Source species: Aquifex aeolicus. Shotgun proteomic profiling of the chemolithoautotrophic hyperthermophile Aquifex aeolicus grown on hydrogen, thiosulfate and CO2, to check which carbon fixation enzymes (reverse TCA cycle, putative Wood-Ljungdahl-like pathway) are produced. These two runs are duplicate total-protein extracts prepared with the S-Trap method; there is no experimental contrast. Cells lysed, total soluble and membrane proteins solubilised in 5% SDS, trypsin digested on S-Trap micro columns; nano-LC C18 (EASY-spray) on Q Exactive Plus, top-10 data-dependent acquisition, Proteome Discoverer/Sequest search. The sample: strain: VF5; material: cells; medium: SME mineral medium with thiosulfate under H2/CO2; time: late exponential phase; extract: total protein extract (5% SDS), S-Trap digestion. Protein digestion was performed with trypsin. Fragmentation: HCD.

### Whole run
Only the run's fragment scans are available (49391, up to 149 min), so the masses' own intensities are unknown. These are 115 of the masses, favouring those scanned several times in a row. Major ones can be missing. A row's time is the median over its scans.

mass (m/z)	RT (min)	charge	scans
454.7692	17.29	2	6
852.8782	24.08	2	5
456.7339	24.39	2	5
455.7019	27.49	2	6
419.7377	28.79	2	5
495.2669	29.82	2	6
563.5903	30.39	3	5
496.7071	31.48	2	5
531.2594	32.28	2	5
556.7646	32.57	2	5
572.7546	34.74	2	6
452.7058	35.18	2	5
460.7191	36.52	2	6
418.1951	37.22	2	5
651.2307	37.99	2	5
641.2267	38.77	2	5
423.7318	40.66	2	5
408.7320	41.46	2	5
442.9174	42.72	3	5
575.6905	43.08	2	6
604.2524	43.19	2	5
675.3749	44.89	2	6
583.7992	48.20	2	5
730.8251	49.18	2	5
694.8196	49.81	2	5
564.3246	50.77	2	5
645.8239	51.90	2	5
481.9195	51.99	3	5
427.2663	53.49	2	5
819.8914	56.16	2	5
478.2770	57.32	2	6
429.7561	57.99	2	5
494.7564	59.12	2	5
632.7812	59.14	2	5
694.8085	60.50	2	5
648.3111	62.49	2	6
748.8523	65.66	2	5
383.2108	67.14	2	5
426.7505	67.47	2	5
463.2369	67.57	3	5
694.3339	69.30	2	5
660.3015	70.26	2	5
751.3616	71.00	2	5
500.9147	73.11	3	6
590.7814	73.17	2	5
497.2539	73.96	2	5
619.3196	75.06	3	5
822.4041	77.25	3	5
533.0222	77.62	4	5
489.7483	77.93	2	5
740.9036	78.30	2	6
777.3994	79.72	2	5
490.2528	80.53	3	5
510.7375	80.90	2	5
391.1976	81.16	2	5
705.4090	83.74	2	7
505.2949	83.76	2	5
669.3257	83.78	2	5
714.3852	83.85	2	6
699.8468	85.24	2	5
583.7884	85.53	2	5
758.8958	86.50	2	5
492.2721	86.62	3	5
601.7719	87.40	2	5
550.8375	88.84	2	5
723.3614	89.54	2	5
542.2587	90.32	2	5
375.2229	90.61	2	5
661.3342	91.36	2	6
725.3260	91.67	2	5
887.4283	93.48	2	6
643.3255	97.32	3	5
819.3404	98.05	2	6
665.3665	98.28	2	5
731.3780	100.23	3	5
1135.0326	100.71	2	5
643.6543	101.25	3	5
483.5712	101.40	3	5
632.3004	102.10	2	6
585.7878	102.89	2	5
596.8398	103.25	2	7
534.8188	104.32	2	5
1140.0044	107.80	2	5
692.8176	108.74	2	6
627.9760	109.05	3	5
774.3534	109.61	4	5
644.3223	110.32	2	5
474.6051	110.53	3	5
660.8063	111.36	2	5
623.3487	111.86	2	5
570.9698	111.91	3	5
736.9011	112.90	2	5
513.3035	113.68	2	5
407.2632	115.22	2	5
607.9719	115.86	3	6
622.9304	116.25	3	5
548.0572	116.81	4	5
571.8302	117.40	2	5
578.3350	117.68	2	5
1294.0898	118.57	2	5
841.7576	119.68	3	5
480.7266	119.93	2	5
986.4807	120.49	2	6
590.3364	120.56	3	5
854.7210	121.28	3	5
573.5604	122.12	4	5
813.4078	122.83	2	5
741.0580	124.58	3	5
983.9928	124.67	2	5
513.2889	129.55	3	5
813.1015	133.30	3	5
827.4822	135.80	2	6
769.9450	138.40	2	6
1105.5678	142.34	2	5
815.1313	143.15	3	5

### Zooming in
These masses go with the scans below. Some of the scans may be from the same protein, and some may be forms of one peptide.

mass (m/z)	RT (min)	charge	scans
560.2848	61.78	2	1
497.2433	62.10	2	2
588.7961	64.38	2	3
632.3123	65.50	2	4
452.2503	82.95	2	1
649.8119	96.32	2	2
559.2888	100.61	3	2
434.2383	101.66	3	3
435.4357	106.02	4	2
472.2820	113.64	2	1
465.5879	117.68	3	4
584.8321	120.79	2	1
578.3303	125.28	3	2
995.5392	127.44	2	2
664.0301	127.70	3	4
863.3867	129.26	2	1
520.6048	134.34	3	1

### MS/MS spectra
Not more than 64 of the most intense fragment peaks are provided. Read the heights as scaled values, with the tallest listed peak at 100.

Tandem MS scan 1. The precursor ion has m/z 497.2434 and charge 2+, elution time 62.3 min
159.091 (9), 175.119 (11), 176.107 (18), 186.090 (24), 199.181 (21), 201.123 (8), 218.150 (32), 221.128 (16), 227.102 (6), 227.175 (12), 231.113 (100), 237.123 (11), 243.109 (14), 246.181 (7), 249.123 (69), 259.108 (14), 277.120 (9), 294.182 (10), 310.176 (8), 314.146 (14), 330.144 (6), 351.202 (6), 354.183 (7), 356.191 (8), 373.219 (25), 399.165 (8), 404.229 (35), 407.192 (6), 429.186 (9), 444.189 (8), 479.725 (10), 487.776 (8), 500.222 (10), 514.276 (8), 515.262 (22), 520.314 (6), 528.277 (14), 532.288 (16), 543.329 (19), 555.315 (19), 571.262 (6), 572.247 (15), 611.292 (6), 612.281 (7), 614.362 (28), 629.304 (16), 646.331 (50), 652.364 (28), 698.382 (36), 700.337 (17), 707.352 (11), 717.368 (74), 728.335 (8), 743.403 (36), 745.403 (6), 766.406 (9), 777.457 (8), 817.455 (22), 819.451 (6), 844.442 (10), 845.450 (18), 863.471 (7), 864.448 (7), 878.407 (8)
Putative peptide: EFANQWAK
P(correct): 0.99
From: Ferredoxin oxidoreductase gamma subunit (forG1, O67256)
Identified fragments:
m/z 717.368: y6
m/z 249.123: a2
m/z 646.331: y5
m/z 404.229: y3
m/z 218.150: y2
m/z 515.262: y4-NH3
m/z 700.337: y6-NH3
m/z 629.304: y5-NH3
m/z 532.288: y4
m/z 572.247: b5-H2O
m/z 314.146: internal ANQ
m/z 259.108: b2-H2O
m/z 500.222: internal ANQW
m/z 277.120: b2
m/z 159.091: imm. W
m/z 429.186: internal NQW
m/z 201.123: y2-NH3
m/z 514.276: y4-H2O
m/z 444.189: b4-H2O
m/z 330.144: b3-H2O

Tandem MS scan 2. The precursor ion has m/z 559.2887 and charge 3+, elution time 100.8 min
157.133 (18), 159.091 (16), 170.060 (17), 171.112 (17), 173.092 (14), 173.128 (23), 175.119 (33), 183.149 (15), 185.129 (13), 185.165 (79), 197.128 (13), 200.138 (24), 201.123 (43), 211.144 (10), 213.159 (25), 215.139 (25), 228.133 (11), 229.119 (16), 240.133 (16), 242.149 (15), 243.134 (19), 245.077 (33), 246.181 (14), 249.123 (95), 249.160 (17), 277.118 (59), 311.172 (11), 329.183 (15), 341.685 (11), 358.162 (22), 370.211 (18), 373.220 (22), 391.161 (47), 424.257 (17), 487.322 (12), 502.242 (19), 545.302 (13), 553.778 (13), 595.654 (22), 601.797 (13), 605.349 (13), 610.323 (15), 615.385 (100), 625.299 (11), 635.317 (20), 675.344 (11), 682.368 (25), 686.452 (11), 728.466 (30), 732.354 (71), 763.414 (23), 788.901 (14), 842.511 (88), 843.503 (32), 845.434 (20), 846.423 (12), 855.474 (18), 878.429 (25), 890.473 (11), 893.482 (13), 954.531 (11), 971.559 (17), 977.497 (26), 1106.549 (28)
Putative peptide: VIDEIEVDKFDTPR
P(correct): 0.99
From: DUF2795 domain-containing protein (aq_600, O66859)
Identified fragments:
m/z 185.165: a2
m/z 732.354: y12++
m/z 175.119: y1
m/z 1106.549: y9
m/z 977.497: y8
m/z 878.429: y7
m/z 213.159: b2
m/z 763.414: y6
m/z 373.220: y3
m/z 358.162: internal IDE
m/z 635.317: y5
m/z 610.323: y10++
m/z 788.901: y13++
m/z 553.778: y9++
m/z 601.797: y10-NH3++
Likely also present: FENIGAQLVK/2 at m/z 559.81, with y2 246.181, b2 277.118, b3 391.161, y4 487.322, y6 615.385, y7 728.466, y8 842.511, y9 971.559

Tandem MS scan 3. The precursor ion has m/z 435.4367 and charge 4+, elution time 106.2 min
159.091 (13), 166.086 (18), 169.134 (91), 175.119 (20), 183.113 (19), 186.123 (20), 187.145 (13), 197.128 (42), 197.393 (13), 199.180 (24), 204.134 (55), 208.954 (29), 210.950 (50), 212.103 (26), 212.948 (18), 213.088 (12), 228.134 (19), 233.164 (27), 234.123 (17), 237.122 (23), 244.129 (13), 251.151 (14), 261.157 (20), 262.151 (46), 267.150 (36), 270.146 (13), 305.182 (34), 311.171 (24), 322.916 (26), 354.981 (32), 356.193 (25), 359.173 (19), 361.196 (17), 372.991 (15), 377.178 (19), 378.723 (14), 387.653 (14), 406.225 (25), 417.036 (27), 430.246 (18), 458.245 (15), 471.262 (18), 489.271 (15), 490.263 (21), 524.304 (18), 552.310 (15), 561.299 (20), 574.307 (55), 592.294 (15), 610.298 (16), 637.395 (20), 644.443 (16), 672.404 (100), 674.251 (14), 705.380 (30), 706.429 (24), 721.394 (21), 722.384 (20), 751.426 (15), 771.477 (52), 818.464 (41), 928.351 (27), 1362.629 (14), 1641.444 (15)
Putative peptide: no peptide assigned

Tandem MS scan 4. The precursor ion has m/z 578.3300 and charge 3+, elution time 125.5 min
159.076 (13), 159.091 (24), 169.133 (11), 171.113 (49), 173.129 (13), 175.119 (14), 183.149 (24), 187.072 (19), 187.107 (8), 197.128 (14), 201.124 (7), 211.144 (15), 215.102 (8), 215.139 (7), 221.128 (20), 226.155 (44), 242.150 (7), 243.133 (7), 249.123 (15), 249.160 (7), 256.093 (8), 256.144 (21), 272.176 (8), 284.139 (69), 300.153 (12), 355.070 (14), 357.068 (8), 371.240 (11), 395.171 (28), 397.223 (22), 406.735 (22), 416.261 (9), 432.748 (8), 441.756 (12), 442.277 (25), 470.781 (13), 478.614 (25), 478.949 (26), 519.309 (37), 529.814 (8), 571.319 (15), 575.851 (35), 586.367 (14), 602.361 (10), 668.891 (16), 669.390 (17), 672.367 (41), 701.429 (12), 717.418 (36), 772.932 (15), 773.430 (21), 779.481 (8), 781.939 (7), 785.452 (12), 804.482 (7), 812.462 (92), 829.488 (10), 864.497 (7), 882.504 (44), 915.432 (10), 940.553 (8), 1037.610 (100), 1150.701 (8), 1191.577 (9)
Putative peptide: GIEPWLPKPEAVLQR
P(correct): 0.99
From: Ferredoxin oxidoreductase gamma subunit (forG1, O67256)
Identified fragments:
m/z 1037.610: y9
m/z 812.462: y7
m/z 284.139: internal PW
m/z 171.113: b2
m/z 226.155: internal PK
m/z 519.309: y9++
m/z 717.418: y12++
m/z 575.851: y10++
m/z 478.949: y12+++ iso1
m/z 478.614: y12+++
m/z 183.149: internal LP-CO
m/z 159.091: imm. W
m/z 397.223: internal PWL
m/z 406.735: y7++
m/z 256.144: internal PW-CO
m/z 773.430: y13-NH3++
m/z 669.390: y11++ iso1
m/z 668.891: y11++
m/z 772.932: y13-H2O++
m/z 211.144: internal LP
m/z 175.119: y1
m/z 586.367: y5
m/z 470.781: y8++
m/z 300.153: b3
m/z 416.261: y3
m/z 1150.701: y10
m/z 940.553: y8
m/z 215.139: internal IE-CO
m/z 242.150: internal LQ
m/z 781.939: y13++
m/z 243.133: internal IE

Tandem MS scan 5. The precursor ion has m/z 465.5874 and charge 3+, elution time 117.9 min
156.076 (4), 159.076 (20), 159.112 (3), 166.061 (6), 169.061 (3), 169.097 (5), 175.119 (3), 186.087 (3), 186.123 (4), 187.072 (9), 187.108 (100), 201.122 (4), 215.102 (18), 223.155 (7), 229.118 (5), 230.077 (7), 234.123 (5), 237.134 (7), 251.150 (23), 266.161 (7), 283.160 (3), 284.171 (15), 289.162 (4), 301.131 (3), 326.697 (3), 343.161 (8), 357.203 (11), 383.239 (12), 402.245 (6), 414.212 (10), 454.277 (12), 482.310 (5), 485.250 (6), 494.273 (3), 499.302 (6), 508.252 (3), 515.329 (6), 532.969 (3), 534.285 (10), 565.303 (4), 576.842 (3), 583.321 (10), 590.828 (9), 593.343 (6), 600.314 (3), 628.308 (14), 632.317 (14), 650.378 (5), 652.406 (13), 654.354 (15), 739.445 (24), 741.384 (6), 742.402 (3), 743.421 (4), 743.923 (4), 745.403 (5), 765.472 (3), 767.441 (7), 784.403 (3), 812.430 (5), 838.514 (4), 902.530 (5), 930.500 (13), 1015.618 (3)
Putative peptide: DVLHYIAEAVHK
P(correct): 0.99
From: DUF2795 domain-containing protein (aq_600, O66859)
Identified fragments:
m/z 187.108: a2
m/z 251.150: internal LH
m/z 215.102: b2
m/z 654.354: y6
m/z 284.171: y2
m/z 628.308: b5
m/z 930.500: y8
m/z 454.277: y4
m/z 383.239: y3
m/z 534.285: y9++
m/z 414.212: internal LHY
m/z 583.321: y5
m/z 590.828: y10++
m/z 266.161: y2-H2O
m/z 223.155: internal LH-CO
m/z 237.134: internal VH
m/z 767.441: y7
m/z 485.250: internal HYIA
m/z 812.430: b7
m/z 565.303: y5-H2O
m/z 600.314: a5
m/z 283.160: y5-H2O++
m/z 301.131: internal HY
Likely also present: DAGQSVFHLHLHLIGGR/4 at m/z 465.00, with y1 175.119, b2 187.072, y3 289.162, y4 402.245, y5 515.329, y7 765.472, y8 902.530, y9 1015.618

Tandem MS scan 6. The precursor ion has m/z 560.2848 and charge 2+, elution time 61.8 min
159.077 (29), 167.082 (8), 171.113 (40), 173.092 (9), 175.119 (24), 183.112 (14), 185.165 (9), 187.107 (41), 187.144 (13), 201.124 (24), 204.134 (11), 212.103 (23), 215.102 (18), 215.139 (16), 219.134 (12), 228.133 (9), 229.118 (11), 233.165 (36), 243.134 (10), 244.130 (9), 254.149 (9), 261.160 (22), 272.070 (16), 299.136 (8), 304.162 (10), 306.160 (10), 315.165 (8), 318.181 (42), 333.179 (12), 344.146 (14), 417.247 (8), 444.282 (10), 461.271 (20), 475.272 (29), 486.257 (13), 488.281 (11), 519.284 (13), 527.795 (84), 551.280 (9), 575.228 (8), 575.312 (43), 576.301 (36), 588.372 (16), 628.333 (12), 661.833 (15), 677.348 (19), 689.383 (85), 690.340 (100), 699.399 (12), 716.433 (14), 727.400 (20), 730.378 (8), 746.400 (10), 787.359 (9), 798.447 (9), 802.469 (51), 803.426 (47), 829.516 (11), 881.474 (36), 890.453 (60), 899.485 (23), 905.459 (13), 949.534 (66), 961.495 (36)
Putative peptide: GTASLDSAIER
P(correct): 0.99
From: Ferredoxin oxidoreductase gamma subunit (forG1, O67256)
Identified fragments:
m/z 690.340: y6
m/z 890.453: y8
m/z 803.426: y7
m/z 575.312: y5
m/z 961.495: y9
m/z 159.077: b2
m/z 175.119: y1
m/z 212.103: b3-H2O
m/z 488.281: y4
m/z 304.162: y2
m/z 551.280: p-H2O++
m/z 417.247: y3
m/z 299.136: b4-H2O

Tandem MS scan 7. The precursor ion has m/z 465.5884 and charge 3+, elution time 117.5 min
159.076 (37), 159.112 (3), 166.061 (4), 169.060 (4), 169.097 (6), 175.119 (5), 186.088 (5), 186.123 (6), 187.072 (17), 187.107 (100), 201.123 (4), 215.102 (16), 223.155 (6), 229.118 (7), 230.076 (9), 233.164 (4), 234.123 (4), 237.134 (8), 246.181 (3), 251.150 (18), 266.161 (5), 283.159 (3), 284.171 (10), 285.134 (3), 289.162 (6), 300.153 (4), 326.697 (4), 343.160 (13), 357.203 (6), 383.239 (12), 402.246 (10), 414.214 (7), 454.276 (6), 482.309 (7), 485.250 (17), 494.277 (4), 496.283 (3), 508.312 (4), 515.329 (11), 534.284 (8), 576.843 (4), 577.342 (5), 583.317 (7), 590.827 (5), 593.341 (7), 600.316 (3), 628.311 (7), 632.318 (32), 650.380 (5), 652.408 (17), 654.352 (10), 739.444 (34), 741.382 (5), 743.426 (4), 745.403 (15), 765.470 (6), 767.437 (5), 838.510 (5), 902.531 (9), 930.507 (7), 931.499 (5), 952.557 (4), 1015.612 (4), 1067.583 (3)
The same precursor as scan 5 and at about the same time. Shared peaks include scan 5's y3, y4, y5, y6, y7, y8, y9++ and y10++.
Putative peptide: DVLHYIAEAVHK
P(correct): 0.90
From: DUF2795 domain-containing protein (aq_600, O66859)
Identified fragments:
m/z 187.107: a2
m/z 485.250: internal HYIA
m/z 215.102: b2
m/z 383.239: y3
m/z 284.171: y2
m/z 654.352: y6
m/z 534.284: y9++
m/z 583.317: y5
m/z 930.507: y8
m/z 414.214: internal LHY
m/z 628.311: b5
m/z 454.276: y4
m/z 590.827: y10++
m/z 767.437: y7
m/z 266.161: y2-H2O
m/z 741.382: b6
m/z 300.153: internal EAV
m/z 283.159: y5-H2O++
m/z 600.316: a5
Likely also present: DAGQSVFHLHLHLIGGR/4 at m/z 465.00, with y1 175.119, b2 187.072, y3 289.162, y4 402.246, y5 515.329, y7 765.470, y8 902.531, y9 1015.612

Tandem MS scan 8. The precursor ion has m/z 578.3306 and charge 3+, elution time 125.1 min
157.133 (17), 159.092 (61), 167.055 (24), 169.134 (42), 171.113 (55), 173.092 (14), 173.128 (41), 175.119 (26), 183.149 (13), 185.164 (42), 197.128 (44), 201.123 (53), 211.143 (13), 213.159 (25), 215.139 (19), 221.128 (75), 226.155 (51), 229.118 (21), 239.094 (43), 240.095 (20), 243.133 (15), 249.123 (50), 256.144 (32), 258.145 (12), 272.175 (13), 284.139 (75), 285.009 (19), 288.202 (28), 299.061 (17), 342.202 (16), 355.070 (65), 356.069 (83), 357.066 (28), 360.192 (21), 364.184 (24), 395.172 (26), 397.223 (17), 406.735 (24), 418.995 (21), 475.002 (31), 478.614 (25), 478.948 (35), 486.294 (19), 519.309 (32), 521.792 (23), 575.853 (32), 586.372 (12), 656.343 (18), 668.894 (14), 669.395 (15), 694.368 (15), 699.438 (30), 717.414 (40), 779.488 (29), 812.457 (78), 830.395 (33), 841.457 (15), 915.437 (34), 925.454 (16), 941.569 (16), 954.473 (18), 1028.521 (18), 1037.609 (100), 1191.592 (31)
Same precursor as scan 4 and at about the same time. Shared peaks include scan 4's y7, y7++, y9, y9++, y10++, y11++, y12++ and y12+++.
Putative peptide: GIEPWLPKPEAVLQR
P(correct): 0.99
From: Ferredoxin oxidoreductase gamma subunit (forG1, O67256)
Identified fragments:
m/z 1037.609: y9
m/z 812.457: y7
m/z 159.092: imm. W
m/z 171.113: b2
m/z 717.414: y12++
m/z 478.948: y12+++ iso1
m/z 519.309: y9++
m/z 575.853: y10++
m/z 175.119: y1
m/z 478.614: y12+++
m/z 406.735: y7++
m/z 397.223: internal PWL
m/z 669.395: y11++ iso1
m/z 668.894: y11++
m/z 586.372: y5

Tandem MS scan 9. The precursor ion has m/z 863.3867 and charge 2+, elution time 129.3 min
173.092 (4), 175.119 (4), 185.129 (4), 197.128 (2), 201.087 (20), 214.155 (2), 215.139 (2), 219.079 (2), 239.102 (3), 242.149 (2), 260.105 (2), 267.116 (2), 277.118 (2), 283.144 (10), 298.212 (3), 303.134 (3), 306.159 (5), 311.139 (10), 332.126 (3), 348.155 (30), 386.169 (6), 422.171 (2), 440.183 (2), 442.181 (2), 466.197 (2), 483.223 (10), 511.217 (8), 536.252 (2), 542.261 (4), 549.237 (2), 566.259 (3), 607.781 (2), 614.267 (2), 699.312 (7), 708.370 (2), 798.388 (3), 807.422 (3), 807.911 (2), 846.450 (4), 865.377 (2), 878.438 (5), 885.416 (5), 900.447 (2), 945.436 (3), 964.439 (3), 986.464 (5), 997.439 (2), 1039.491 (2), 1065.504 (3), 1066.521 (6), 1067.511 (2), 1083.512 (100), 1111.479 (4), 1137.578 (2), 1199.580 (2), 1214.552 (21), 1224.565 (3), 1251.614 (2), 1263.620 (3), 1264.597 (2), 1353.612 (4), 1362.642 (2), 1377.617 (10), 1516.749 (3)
Putative peptide: AEFYMPTSVYTEMR picked at isotope +1
P(correct): 0.99
From: RNA-free ribonuclease P (aq_880, O67035)
Identified fragments:
m/z 1083.512: y9
m/z 348.155: b3
m/z 1214.552: y10
m/z 201.087: b2
m/z 1377.617: y11
m/z 283.144: internal FY-CO
m/z 483.223: a4
m/z 311.139: internal FY
m/z 511.217: b4
m/z 699.312: y5
m/z 306.159: y2
m/z 885.416: y7
m/z 986.464: y8
m/z 173.092: a2
m/z 175.119: y1
m/z 542.261: y9++
m/z 798.388: y6
m/z 1065.504: y9-H2O
m/z 422.171: internal EFY-H2O
m/z 277.118: internal EF
m/z 440.183: internal EFY
m/z 536.252: y4
m/z 442.181: internal FYM
m/z 607.781: y10++

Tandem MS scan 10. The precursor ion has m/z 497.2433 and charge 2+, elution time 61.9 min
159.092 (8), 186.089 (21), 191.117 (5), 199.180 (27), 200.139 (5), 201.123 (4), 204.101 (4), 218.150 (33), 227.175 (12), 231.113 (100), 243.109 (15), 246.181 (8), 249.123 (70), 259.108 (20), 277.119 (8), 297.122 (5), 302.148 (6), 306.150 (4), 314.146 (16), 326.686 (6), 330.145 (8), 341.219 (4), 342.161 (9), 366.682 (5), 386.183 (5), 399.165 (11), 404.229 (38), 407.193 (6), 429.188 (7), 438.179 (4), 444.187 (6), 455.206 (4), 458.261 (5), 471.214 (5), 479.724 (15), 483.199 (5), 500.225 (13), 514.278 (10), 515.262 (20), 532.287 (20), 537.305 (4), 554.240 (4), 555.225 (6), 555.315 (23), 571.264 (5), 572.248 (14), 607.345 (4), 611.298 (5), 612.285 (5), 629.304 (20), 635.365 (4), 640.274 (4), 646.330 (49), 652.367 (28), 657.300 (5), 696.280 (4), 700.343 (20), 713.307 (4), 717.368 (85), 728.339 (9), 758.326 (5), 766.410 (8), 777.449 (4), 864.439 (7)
The same precursor as scan 1 and at about the same time. Shared peaks include scan 1's b2, y2, y3, y4, y5 and y6.
Putative peptide: EFANQWAK
P(correct): 0.99
From: Ferredoxin oxidoreductase gamma subunit (forG1, O67256)
Identified fragments:
m/z 717.368: y6
m/z 249.123: a2
m/z 646.330: y5
m/z 404.229: y3
m/z 218.150: y2
m/z 186.089: internal AN
m/z 532.287: y4
m/z 515.262: y4-NH3
m/z 259.108: b2-H2O
m/z 700.343: y6-NH3
m/z 629.304: y5-NH3
m/z 314.146: internal ANQ
m/z 243.109: internal NQ
m/z 572.248: b5-H2O
m/z 500.225: internal ANQW
m/z 514.278: y4-H2O
m/z 277.119: b2
m/z 159.092: imm. W
m/z 330.145: b3-H2O
m/z 864.439: y7
m/z 429.188: internal NQW
m/z 444.187: b4-H2O
m/z 386.183: internal QWA
m/z 200.139: y2-H2O
m/z 758.326: b6-H2O
m/z 201.123: y2-NH3

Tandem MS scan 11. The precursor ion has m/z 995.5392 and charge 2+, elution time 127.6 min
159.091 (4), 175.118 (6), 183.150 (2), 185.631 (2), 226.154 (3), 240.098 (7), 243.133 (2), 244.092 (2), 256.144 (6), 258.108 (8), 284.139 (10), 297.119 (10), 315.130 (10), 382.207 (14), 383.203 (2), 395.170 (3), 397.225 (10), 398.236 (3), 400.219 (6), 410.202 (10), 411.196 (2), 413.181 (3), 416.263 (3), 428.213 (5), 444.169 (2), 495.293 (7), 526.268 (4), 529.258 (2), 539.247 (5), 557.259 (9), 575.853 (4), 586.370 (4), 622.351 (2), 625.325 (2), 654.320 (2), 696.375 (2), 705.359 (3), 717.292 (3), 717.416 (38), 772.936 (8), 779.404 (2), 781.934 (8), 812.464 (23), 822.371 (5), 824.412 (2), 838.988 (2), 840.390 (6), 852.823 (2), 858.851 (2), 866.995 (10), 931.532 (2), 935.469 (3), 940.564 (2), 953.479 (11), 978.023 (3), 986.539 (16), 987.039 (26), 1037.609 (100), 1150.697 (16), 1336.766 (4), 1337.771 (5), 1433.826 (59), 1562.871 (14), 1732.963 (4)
Relative to scan 8, this peptide measures about 257.09 Da heavier. Shared peaks include that scan's y1, y5, y7, y9, y10++ and y12++. Moved by the same mass: that scan's b2 to 428.213 (b4 here).
Putative peptide: EQGIEPWLPKPEAVLQR
P(correct): 0.99
From: Ferredoxin oxidoreductase gamma subunit (forG1, O67256)
Identified fragments:
m/z 1037.609: y9
m/z 1433.826: y12
m/z 717.416: y12++
m/z 987.039: p-NH3++
m/z 812.464: y7
m/z 986.539: p-H2O++
m/z 1150.697: y10
m/z 1562.871: y13
m/z 953.479: b8
m/z 397.225: internal PWL
m/z 410.202: b4-H2O
m/z 297.119: b3-H2O
m/z 284.139: internal PW
m/z 315.130: b3
m/z 866.995: y15++
m/z 557.259: b5
m/z 781.934: y13++
m/z 258.108: b2
m/z 772.936: y13-H2O++
m/z 240.098: b2-H2O
m/z 175.118: y1
m/z 256.144: internal PW-CO
m/z 840.390: b7
m/z 400.219: a4
m/z 428.213: b4
m/z 539.247: b5-H2O
m/z 1337.771: y11 iso1
m/z 822.371: b7-H2O
m/z 586.370: y5
m/z 575.853: y10++
m/z 1336.766: y11
m/z 526.268: internal IEPW
m/z 159.091: imm. W
m/z 1732.963: y15
m/z 226.154: internal PK
m/z 935.469: b8-H2O
m/z 413.181: internal EPW
m/z 416.263: y3
m/z 395.170: internal EPW-H2O
m/z 940.564: y8
m/z 779.404: b14-NH3++
m/z 243.133: internal IE
m/z 654.320: b6

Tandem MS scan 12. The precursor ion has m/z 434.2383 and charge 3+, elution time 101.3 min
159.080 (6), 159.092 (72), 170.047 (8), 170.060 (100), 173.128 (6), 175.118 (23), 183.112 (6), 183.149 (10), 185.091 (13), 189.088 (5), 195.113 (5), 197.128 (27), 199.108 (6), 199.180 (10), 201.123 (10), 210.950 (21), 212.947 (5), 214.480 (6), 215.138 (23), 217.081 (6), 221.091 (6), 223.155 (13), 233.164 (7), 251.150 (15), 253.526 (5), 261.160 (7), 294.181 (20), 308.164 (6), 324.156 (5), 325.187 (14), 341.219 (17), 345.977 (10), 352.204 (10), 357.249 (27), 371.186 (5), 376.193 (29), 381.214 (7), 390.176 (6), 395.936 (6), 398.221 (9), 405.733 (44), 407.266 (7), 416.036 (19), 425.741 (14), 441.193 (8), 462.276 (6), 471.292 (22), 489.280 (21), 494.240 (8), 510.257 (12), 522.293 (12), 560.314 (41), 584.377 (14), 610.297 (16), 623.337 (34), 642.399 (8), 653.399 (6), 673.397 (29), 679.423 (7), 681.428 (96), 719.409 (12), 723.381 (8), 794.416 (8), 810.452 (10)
Putative peptide: ETFIHLALNSR
P(correct): 0.99
From: RNA-free ribonuclease P (aq_880, O67035)
Identified fragments:
m/z 405.733: y7++
m/z 560.314: y5
m/z 376.193: y3
m/z 673.397: y6
m/z 175.118: y1
m/z 489.280: y4
m/z 610.297: b5-H2O
m/z 810.452: y7
m/z 398.221: internal FIH
m/z 723.381: b6-H2O
m/z 794.416: b7-H2O
m/z 462.276: y8++

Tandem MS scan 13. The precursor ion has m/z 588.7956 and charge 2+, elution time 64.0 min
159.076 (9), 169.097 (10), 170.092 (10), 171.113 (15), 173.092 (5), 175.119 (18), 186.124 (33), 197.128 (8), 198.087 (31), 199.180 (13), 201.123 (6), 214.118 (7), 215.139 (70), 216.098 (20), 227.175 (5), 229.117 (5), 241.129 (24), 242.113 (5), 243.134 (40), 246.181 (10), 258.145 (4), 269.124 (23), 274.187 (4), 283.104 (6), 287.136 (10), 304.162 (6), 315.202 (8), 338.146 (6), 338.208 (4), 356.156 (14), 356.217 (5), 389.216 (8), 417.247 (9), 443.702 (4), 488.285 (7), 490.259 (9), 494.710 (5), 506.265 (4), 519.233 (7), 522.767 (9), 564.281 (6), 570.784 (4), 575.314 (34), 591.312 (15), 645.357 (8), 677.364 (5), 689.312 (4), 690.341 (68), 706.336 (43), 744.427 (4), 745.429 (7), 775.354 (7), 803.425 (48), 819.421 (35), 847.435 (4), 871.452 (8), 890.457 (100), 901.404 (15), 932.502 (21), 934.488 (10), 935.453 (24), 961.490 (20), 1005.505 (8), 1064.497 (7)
Against scan 6, the neutral mass is about 57.02 Da heavier. Recurring here: that scan's y2, y3, y4, y5, y6, y7, y8 and y9. Shifted by that mass: that scan's b2 to 216.098 (b3 here).
Putative peptide: GGTASLDSAIER
P(correct): 0.99
From: Ferredoxin oxidoreductase gamma subunit (forG1, O67256)
Identified fragments:
m/z 890.457: y8
m/z 215.139: internal IE-CO
m/z 690.341: y6
m/z 803.425: y7
m/z 243.134: internal IE
m/z 575.314: y5
m/z 198.087: b3-H2O
m/z 269.124: b4-H2O
m/z 216.098: b3
m/z 961.490: y9
m/z 175.119: y1
m/z 356.156: b5-H2O
m/z 287.136: b4
m/z 417.247: y3
m/z 159.076: internal GT
m/z 522.767: y10-H2O++
m/z 488.285: y4
m/z 304.162: y2
m/z 201.123: internal SL
m/z 173.092: internal TA
m/z 229.117: internal LD
m/z 689.312: b8

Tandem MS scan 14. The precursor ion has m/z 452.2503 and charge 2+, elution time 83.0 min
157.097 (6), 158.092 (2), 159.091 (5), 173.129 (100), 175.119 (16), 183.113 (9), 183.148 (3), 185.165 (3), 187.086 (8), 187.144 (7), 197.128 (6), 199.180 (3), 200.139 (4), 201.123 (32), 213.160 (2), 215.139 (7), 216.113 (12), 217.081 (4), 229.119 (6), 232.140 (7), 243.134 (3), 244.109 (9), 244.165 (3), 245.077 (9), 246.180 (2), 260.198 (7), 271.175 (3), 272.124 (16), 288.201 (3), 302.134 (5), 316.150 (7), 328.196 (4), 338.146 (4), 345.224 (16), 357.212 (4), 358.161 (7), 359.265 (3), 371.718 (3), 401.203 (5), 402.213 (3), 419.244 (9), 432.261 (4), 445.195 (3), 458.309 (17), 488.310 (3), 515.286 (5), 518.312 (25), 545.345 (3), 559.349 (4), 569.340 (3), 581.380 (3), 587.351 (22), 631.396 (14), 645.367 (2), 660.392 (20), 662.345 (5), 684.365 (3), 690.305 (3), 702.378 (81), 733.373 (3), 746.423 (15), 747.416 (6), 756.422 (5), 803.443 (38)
Putative peptide: SLDEIIGR picked at isotope +1
P(correct): 0.90
From: Glutamate synthase [NADPH] large chain (gltB, O67512)
Identified fragments:
m/z 173.129: a2
m/z 702.378: y6
m/z 201.123: b2
m/z 587.351: y5
m/z 458.309: y4
m/z 175.119: y1
m/z 345.224: y3
m/z 245.077: internal DE
m/z 183.113: b2-H2O
m/z 358.161: internal LDE
m/z 316.150: b3
m/z 215.139: internal EI-CO
m/z 232.140: y2
m/z 229.119: internal LD
m/z 217.081: internal DE-CO
m/z 328.196: y3-NH3
m/z 569.340: y5-H2O
m/z 445.195: b4
m/z 243.134: internal EI
m/z 684.365: y6-H2O
m/z 158.092: y1-NH3

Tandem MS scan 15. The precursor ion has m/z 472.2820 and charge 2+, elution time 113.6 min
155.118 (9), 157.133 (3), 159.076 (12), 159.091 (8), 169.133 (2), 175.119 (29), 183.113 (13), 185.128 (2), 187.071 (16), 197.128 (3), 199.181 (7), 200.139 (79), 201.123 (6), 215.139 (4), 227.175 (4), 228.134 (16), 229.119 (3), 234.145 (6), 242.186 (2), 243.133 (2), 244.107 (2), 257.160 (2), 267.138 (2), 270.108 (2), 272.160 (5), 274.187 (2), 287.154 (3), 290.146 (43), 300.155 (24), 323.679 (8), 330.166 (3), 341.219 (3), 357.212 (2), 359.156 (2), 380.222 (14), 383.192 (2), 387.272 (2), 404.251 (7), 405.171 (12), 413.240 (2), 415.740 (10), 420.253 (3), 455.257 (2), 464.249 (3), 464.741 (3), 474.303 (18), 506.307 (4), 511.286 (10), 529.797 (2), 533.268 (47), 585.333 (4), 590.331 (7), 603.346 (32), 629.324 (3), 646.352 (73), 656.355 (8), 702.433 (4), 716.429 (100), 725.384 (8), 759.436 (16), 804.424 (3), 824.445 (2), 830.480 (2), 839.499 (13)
Putative peptide: NILESLVR
P(correct): 0.99
From: RNA-free ribonuclease P (aq_880, O67035)
Identified fragments:
m/z 716.429: y6
m/z 200.139: a2
m/z 603.346: y5
m/z 175.119: y1
m/z 474.303: y4
m/z 228.134: b2
m/z 585.333: y5-H2O
m/z 341.219: b3
m/z 330.166: internal LES
m/z 387.272: y3
m/z 257.160: y2-NH3
m/z 274.187: y2

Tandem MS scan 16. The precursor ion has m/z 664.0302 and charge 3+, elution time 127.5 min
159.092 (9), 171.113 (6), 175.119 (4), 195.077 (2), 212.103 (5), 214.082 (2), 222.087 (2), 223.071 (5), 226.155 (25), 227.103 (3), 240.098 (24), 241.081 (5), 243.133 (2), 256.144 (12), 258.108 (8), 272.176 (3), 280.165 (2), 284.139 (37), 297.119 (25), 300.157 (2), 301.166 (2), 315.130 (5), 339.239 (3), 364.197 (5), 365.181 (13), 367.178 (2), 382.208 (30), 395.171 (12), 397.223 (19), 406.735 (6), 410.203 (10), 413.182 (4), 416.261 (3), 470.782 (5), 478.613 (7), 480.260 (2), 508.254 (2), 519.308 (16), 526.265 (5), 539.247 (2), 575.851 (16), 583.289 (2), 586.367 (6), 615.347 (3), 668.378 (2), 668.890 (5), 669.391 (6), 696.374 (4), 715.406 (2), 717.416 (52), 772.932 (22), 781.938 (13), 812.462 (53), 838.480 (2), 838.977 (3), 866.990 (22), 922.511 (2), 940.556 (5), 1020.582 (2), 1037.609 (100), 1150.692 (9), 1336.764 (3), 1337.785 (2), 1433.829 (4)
Same neutral mass as scan 11, at another charge and at about the same time. Recurring here: scan 11's y9, y10, y10++, y11, y12, y12++, y13++ and y15++.
Putative peptide: EQGIEPWLPKPEAVLQR
P(correct): 0.99
From: Ferredoxin oxidoreductase gamma subunit (forG1, O67256)
Identified fragments:
m/z 1037.609: y9
m/z 812.462: y7
m/z 717.416: y12++
m/z 284.139: internal PW
m/z 226.155: internal PK
m/z 297.119: b3-H2O
m/z 240.098: b2-H2O
m/z 772.932: y13-H2O++
m/z 866.990: y15++
m/z 397.223: internal PWL
m/z 519.308: y9++
m/z 575.851: y10++
m/z 781.938: y13++
m/z 395.171: internal EPW-H2O
m/z 256.144: internal PW-CO
m/z 410.203: b4-H2O
m/z 1150.692: y10
m/z 159.092: imm. W
m/z 258.108: b2
m/z 171.113: internal GI
m/z 406.735: y7++
m/z 586.367: y5
m/z 669.391: y11++ iso1
m/z 315.130: b3
m/z 470.782: y8++
m/z 940.556: y8
m/z 668.890: y11++
m/z 241.081: b2-NH3
m/z 526.265: internal IEPW
m/z 413.182: internal EPW
m/z 1433.829: y12
m/z 175.119: y1
m/z 838.977: y14++ iso1
m/z 339.239: internal LPK
m/z 227.103: internal EP
m/z 416.261: y3
m/z 1336.764: y11
m/z 1020.582: y9-NH3
m/z 300.157: internal GIE
m/z 243.133: internal IE
m/z 715.406: y6
m/z 838.480: y14++
m/z 922.511: y16-NH3++
m/z 539.247: b5-H2O

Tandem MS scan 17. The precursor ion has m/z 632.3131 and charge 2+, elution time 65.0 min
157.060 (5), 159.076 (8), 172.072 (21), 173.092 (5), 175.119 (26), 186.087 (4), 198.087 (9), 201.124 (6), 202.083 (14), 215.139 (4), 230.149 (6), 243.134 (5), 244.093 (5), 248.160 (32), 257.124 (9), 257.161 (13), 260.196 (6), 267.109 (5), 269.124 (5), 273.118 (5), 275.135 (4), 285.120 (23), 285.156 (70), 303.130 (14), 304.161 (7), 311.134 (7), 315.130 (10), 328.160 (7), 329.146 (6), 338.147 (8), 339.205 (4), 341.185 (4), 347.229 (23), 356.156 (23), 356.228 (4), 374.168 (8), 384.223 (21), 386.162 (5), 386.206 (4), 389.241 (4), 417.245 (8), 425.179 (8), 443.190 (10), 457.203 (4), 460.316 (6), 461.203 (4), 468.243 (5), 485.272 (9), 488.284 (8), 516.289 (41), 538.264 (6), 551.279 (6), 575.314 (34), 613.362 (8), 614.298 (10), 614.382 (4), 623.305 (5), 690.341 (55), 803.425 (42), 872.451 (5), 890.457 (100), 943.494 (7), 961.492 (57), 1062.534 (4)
Compared with scan 13, this peptide measures about 87.03 Da heavier. The peaks in common include scan 13's y2, y3, y4, y5, y6, y7, y8 and y9. Shifted by that mass: that scan's b3 to 303.130 (b4 here), b4 to 374.168 (b5 here).
Putative peptide: SGGTASLDSAIER
P(correct): 0.99
From: Ferredoxin oxidoreductase gamma subunit (forG1, O67256)
Identified fragments:
m/z 890.457: y8
m/z 961.492: y9
m/z 690.341: y6
m/z 803.425: y7
m/z 575.314: y5
m/z 175.119: y1
m/z 356.156: b5-H2O
m/z 285.120: b4-H2O
m/z 303.130: b4
m/z 202.083: b3
m/z 443.190: b6-H2O
m/z 159.076: internal GT
m/z 374.168: b5
m/z 488.284: y4
m/z 417.245: y3
m/z 304.161: y2
m/z 201.124: internal SL
m/z 551.279: y11-H2O++
m/z 243.134: internal IE
m/z 173.092: internal TA
m/z 623.305: p-H2O++
m/z 872.451: y8-H2O
m/z 461.203: b6
m/z 275.135: a4
m/z 1062.534: y10
m/z 215.139: internal IE-CO

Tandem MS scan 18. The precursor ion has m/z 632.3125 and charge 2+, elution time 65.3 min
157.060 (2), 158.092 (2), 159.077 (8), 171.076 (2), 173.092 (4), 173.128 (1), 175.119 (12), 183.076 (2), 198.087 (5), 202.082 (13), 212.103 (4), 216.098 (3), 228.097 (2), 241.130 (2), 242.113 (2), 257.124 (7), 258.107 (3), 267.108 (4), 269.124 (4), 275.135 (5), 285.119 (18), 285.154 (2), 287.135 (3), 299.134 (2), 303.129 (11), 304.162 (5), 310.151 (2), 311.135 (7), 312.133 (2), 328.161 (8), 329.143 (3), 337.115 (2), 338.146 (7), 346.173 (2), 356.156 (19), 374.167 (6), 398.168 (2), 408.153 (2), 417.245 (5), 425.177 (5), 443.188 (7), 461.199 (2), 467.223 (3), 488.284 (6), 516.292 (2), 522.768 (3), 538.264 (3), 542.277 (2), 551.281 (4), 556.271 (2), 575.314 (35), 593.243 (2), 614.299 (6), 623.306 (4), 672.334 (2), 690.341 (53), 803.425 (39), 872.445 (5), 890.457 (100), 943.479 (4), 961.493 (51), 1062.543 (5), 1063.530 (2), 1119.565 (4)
Same precursor as scan 17 and at about the same time. The peaks in common include scan 17's y3, y4, y5, y6, y7, y8, y9 and y10.
Putative peptide: SGGTASLDSAIER
P(correct): 0.99
From: Ferredoxin oxidoreductase gamma subunit (forG1, O67256)
Identified fragments:
m/z 890.457: y8
m/z 690.341: y6
m/z 961.493: y9
m/z 803.425: y7
m/z 575.314: y5
m/z 356.156: b5-H2O
m/z 285.119: b4-H2O
m/z 202.082: b3
m/z 175.119: y1
m/z 303.129: b4
m/z 159.077: internal GT
m/z 443.188: b6-H2O
m/z 374.167: b5
m/z 488.284: y4
m/z 304.162: y2
m/z 872.445: y8-H2O
m/z 198.087: internal GGT-H2O
m/z 1062.543: y10
m/z 417.245: y3
m/z 275.135: a4
m/z 551.281: y11-H2O++
m/z 173.092: internal TA
m/z 1119.565: y11
m/z 943.479: y9-H2O
m/z 623.306: p-H2O++
m/z 287.135: y2-NH3
m/z 216.098: internal GGT
m/z 522.768: y10-H2O++
m/z 556.271: b7-H2O
m/z 346.173: a5
m/z 461.199: b6
m/z 158.092: y1-NH3
m/z 672.334: y6-H2O

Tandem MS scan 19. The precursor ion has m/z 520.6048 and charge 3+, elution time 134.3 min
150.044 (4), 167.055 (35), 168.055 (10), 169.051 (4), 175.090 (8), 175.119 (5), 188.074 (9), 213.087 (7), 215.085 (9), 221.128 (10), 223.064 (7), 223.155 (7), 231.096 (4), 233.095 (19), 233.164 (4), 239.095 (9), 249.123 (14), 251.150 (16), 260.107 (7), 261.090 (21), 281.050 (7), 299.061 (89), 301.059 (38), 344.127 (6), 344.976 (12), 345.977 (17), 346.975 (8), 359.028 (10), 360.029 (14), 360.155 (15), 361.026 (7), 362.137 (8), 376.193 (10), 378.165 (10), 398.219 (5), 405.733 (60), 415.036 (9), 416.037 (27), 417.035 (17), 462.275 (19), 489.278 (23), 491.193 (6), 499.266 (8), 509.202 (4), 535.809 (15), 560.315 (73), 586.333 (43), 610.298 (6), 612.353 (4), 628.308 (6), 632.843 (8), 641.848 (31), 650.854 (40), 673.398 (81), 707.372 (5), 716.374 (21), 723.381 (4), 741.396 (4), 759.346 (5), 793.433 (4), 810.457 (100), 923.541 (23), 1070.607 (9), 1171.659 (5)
Compared with scan 12, the neutral mass is about 259.10 Da heavier. Recurring here: that scan's y1, y3, y4, y5, y6, y7, y7++ and y8++.
Putative peptide: GAMETFIHLALNSR
P(correct): 0.99
From: RNA-free ribonuclease P (aq_880, O67035)
Identified fragments:
m/z 810.457: y7
m/z 673.398: y6
m/z 560.315: y5
m/z 405.733: y7++
m/z 586.333: y10++
m/z 650.854: y11++
m/z 641.848: y11-H2O++
m/z 489.278: y4
m/z 923.541: y8
m/z 261.090: internal ME
m/z 716.374: y12++
m/z 462.275: y8++
m/z 233.095: internal ME-CO
m/z 251.150: internal IH
m/z 535.809: y9++
m/z 360.155: internal ETF-H2O
m/z 249.123: internal TF
m/z 221.128: internal TF-CO
m/z 376.193: y3
m/z 378.165: internal ETF
m/z 1070.607: y9
m/z 362.137: internal MET
m/z 499.266: internal TFIH
m/z 213.087: internal ET-H2O
m/z 223.155: internal IH-CO
m/z 260.107: b3
m/z 344.127: internal MET-H2O
m/z 175.119: y1
m/z 398.219: internal FIH
m/z 1171.659: y10
m/z 707.372: y12-H2O++
m/z 793.433: y7-NH3
m/z 231.096: internal ET

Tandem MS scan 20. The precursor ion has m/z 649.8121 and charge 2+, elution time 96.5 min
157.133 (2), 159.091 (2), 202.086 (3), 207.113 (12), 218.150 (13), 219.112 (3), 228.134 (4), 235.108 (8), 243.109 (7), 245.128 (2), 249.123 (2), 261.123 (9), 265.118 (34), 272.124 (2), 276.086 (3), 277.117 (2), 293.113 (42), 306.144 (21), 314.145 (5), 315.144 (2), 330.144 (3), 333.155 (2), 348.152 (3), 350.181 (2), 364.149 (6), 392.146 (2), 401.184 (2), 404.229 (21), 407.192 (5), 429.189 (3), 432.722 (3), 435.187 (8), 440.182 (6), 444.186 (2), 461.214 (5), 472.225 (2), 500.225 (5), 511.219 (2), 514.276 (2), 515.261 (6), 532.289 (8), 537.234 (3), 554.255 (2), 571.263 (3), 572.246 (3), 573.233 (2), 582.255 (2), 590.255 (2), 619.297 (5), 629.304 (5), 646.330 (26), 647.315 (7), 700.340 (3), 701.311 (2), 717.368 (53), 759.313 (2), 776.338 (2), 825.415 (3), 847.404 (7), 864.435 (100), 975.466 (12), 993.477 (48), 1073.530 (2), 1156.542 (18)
Against scan 1, this peptide measures about 305.14 Da heavier. Shared peaks include that scan's y2, y3, y4, y5 and y6. Moved by the same mass: scan 1's b2 to 582.255 (b5 here).
Putative peptide: AAYEFANQWAK
P(correct): 0.99
From: Ferredoxin oxidoreductase gamma subunit (forG1, O67256)
Identified fragments:
m/z 864.435: y7
m/z 717.368: y6
m/z 993.477: y8
m/z 293.113: internal YE
m/z 265.118: internal YE-CO
m/z 646.330: y5
m/z 404.229: y3
m/z 306.144: b3
m/z 1156.542: y9
m/z 218.150: y2
m/z 975.466: y8-H2O
m/z 207.113: internal AY-CO
m/z 435.187: b4
m/z 235.108: internal AY
m/z 532.289: y4
m/z 847.404: y7-NH3
m/z 243.109: internal NQ
m/z 364.149: internal AYE
m/z 440.182: internal YEF
m/z 515.261: y4-NH3
m/z 461.214: internal FANQ
m/z 407.192: a4
m/z 314.145: internal ANQ
m/z 500.225: internal ANQW
m/z 629.304: y5-NH3
m/z 432.722: y7++
m/z 429.189: internal NQW
m/z 700.340: y6-NH3
m/z 330.144: internal EFA-H2O
m/z 219.112: internal FA
m/z 348.152: internal EFA
m/z 511.219: internal AYEF
m/z 582.255: b5
m/z 315.144: internal QW
m/z 514.276: y4-H2O
m/z 159.091: imm. W
m/z 333.155: internal FAN
m/z 249.123: internal EF-CO
m/z 277.117: internal EF

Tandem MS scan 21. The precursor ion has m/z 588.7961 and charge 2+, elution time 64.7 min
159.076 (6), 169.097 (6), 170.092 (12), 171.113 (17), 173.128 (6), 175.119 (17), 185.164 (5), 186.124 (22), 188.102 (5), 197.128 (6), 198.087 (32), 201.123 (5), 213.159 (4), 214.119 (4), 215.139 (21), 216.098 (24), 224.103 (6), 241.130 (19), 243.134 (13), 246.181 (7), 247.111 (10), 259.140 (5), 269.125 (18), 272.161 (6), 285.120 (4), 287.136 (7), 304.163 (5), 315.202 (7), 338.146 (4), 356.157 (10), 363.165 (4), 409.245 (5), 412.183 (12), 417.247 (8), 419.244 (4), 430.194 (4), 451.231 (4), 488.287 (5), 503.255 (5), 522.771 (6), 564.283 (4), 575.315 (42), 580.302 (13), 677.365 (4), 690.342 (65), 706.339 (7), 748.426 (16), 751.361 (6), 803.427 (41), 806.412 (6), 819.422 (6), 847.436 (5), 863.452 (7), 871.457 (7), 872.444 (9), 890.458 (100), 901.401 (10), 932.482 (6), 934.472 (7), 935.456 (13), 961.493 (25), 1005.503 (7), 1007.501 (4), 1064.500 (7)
The same precursor as scan 13. The peaks in common include scan 13's y2, y3, y4, y5, y6, y7, y8 and y9.
Putative peptide: GGTASLDSAIER
P(correct): 0.99
From: Ferredoxin oxidoreductase gamma subunit (forG1, O67256)
Identified fragments:
m/z 890.458: y8
m/z 690.342: y6
m/z 575.315: y5
m/z 803.427: y7
m/z 198.087: b3-H2O
m/z 961.493: y9
m/z 216.098: b3
m/z 215.139: internal IE-CO
m/z 269.125: b4-H2O
m/z 175.119: y1
m/z 243.134: internal IE
m/z 356.157: b5-H2O
m/z 872.444: y8-H2O
m/z 417.247: y3
m/z 287.136: b4
m/z 522.771: y10-H2O++
m/z 272.161: internal ASL
m/z 173.128: internal SL-CO
m/z 159.076: internal GT
m/z 201.123: internal SL
m/z 188.102: a3
m/z 259.140: a4
m/z 488.287: y4
m/z 304.163: y2

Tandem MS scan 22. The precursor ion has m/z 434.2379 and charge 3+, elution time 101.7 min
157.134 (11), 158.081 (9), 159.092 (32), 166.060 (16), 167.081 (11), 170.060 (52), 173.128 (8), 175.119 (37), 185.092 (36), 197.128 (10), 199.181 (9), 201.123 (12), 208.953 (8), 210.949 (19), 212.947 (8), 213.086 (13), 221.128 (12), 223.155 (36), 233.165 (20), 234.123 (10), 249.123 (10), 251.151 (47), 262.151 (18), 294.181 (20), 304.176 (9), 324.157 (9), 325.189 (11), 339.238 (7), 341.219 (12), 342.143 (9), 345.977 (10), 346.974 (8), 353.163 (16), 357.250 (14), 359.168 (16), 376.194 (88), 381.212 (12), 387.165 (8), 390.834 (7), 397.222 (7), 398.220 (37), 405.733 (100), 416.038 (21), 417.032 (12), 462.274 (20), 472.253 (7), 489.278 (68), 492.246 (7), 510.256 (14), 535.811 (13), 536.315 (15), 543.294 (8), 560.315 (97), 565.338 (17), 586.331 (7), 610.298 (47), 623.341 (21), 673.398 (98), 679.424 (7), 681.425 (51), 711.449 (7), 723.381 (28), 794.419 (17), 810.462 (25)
Same precursor as scan 12 and at about the same time. The peaks in common include scan 12's y1, y3, y4, y5, y6, y7, y7++ and y8++.
Putative peptide: ETFIHLALNSR
P(correct): 0.99
From: RNA-free ribonuclease P (aq_880, O67035)
Identified fragments:
m/z 405.733: y7++
m/z 673.398: y6
m/z 560.315: y5
m/z 376.194: y3
m/z 489.278: y4
m/z 610.298: b5-H2O
m/z 251.151: internal IH
m/z 175.119: y1
m/z 398.220: internal FIH
m/z 223.155: internal IH-CO
m/z 723.381: b6-H2O
m/z 810.462: y7
m/z 462.274: y8++
m/z 262.151: y2
m/z 794.419: b7-H2O
m/z 359.168: y3-NH3
m/z 536.315: y9++ iso1
m/z 213.086: b2-H2O
m/z 535.811: y9++
m/z 221.128: internal TF-CO
m/z 249.123: internal TF
m/z 472.253: y4-NH3
m/z 397.222: y7-NH3++
m/z 586.331: y10++

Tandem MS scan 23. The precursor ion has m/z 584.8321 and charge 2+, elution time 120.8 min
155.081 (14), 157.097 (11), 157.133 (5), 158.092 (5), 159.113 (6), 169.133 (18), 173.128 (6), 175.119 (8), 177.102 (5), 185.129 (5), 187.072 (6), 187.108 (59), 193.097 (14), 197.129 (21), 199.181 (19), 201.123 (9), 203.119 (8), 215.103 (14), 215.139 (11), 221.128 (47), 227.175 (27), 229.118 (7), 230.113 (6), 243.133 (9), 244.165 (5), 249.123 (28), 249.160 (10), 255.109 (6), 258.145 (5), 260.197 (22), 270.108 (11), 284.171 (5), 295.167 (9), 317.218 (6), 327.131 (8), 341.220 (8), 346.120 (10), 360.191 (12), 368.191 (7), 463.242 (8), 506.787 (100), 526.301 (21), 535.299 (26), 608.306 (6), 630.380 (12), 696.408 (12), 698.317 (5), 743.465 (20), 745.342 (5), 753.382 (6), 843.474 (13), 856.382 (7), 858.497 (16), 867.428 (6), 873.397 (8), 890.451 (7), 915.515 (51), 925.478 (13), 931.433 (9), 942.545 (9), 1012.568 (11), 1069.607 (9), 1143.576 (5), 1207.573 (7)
Putative peptide: VGPGDLQEILK
P(correct): 0.99
From: Selenide, water dikinase (selD, O67139)
Identified fragments:
m/z 506.787: y9++
m/z 915.515: y8
m/z 535.299: y10++
m/z 260.197: y2
m/z 743.465: y6
m/z 858.497: y7
m/z 630.380: y5
m/z 1012.568: y9
m/z 157.097: b2
m/z 270.108: internal PGD
m/z 327.131: internal GPGD

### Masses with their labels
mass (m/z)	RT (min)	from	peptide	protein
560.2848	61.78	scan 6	GTASLDSAIER	forG1
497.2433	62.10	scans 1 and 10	EFANQWAK	forG1
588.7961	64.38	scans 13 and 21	GGTASLDSAIER	forG1
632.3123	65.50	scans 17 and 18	SGGTASLDSAIER	forG1
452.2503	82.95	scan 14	SLDEIIGR picked at isotope +1	gltB
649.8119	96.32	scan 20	AAYEFANQWAK	forG1
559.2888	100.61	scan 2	VIDEIEVDKFDTPR	DUF2795 domain-containing protein (O66859)
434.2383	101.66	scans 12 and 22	ETFIHLALNSR	aq_880
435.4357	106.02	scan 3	no label	-
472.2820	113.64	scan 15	NILESLVR	aq_880
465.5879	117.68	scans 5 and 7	DVLHYIAEAVHK	DUF2795 domain-containing protein (O66859)
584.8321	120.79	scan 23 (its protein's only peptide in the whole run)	VGPGDLQEILK	selD (rests on one peptide)
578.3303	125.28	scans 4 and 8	GIEPWLPKPEAVLQR	forG1
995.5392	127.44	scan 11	EQGIEPWLPKPEAVLQR	forG1
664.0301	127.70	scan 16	EQGIEPWLPKPEAVLQR	forG1
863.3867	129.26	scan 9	AEFYMPTSVYTEMR picked at isotope +1	aq_880
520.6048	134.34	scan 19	GAMETFIHLALNSR	aq_880

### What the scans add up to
- Scans 1, 4, 6, 8, 10, 11, 13, 16, 17, 18, 20 and 21: 7 peptides of Ferredoxin oxidoreductase gamma subunit (forG1, O67256). These scans cover residues 183-195 and 213-240 of its 241 residues.
- Scans 2, 5 and 7: 2 peptides of DUF2795 domain-containing protein (aq_600, O66859). These scans cover residues 48-73 of its 160 residues.
- Scans 9, 12, 15, 19 and 22: 4 peptides of RNA-free ribonuclease P (aq_880, O67035). These scans cover residues 26-53 and 182-189 of its 192 residues.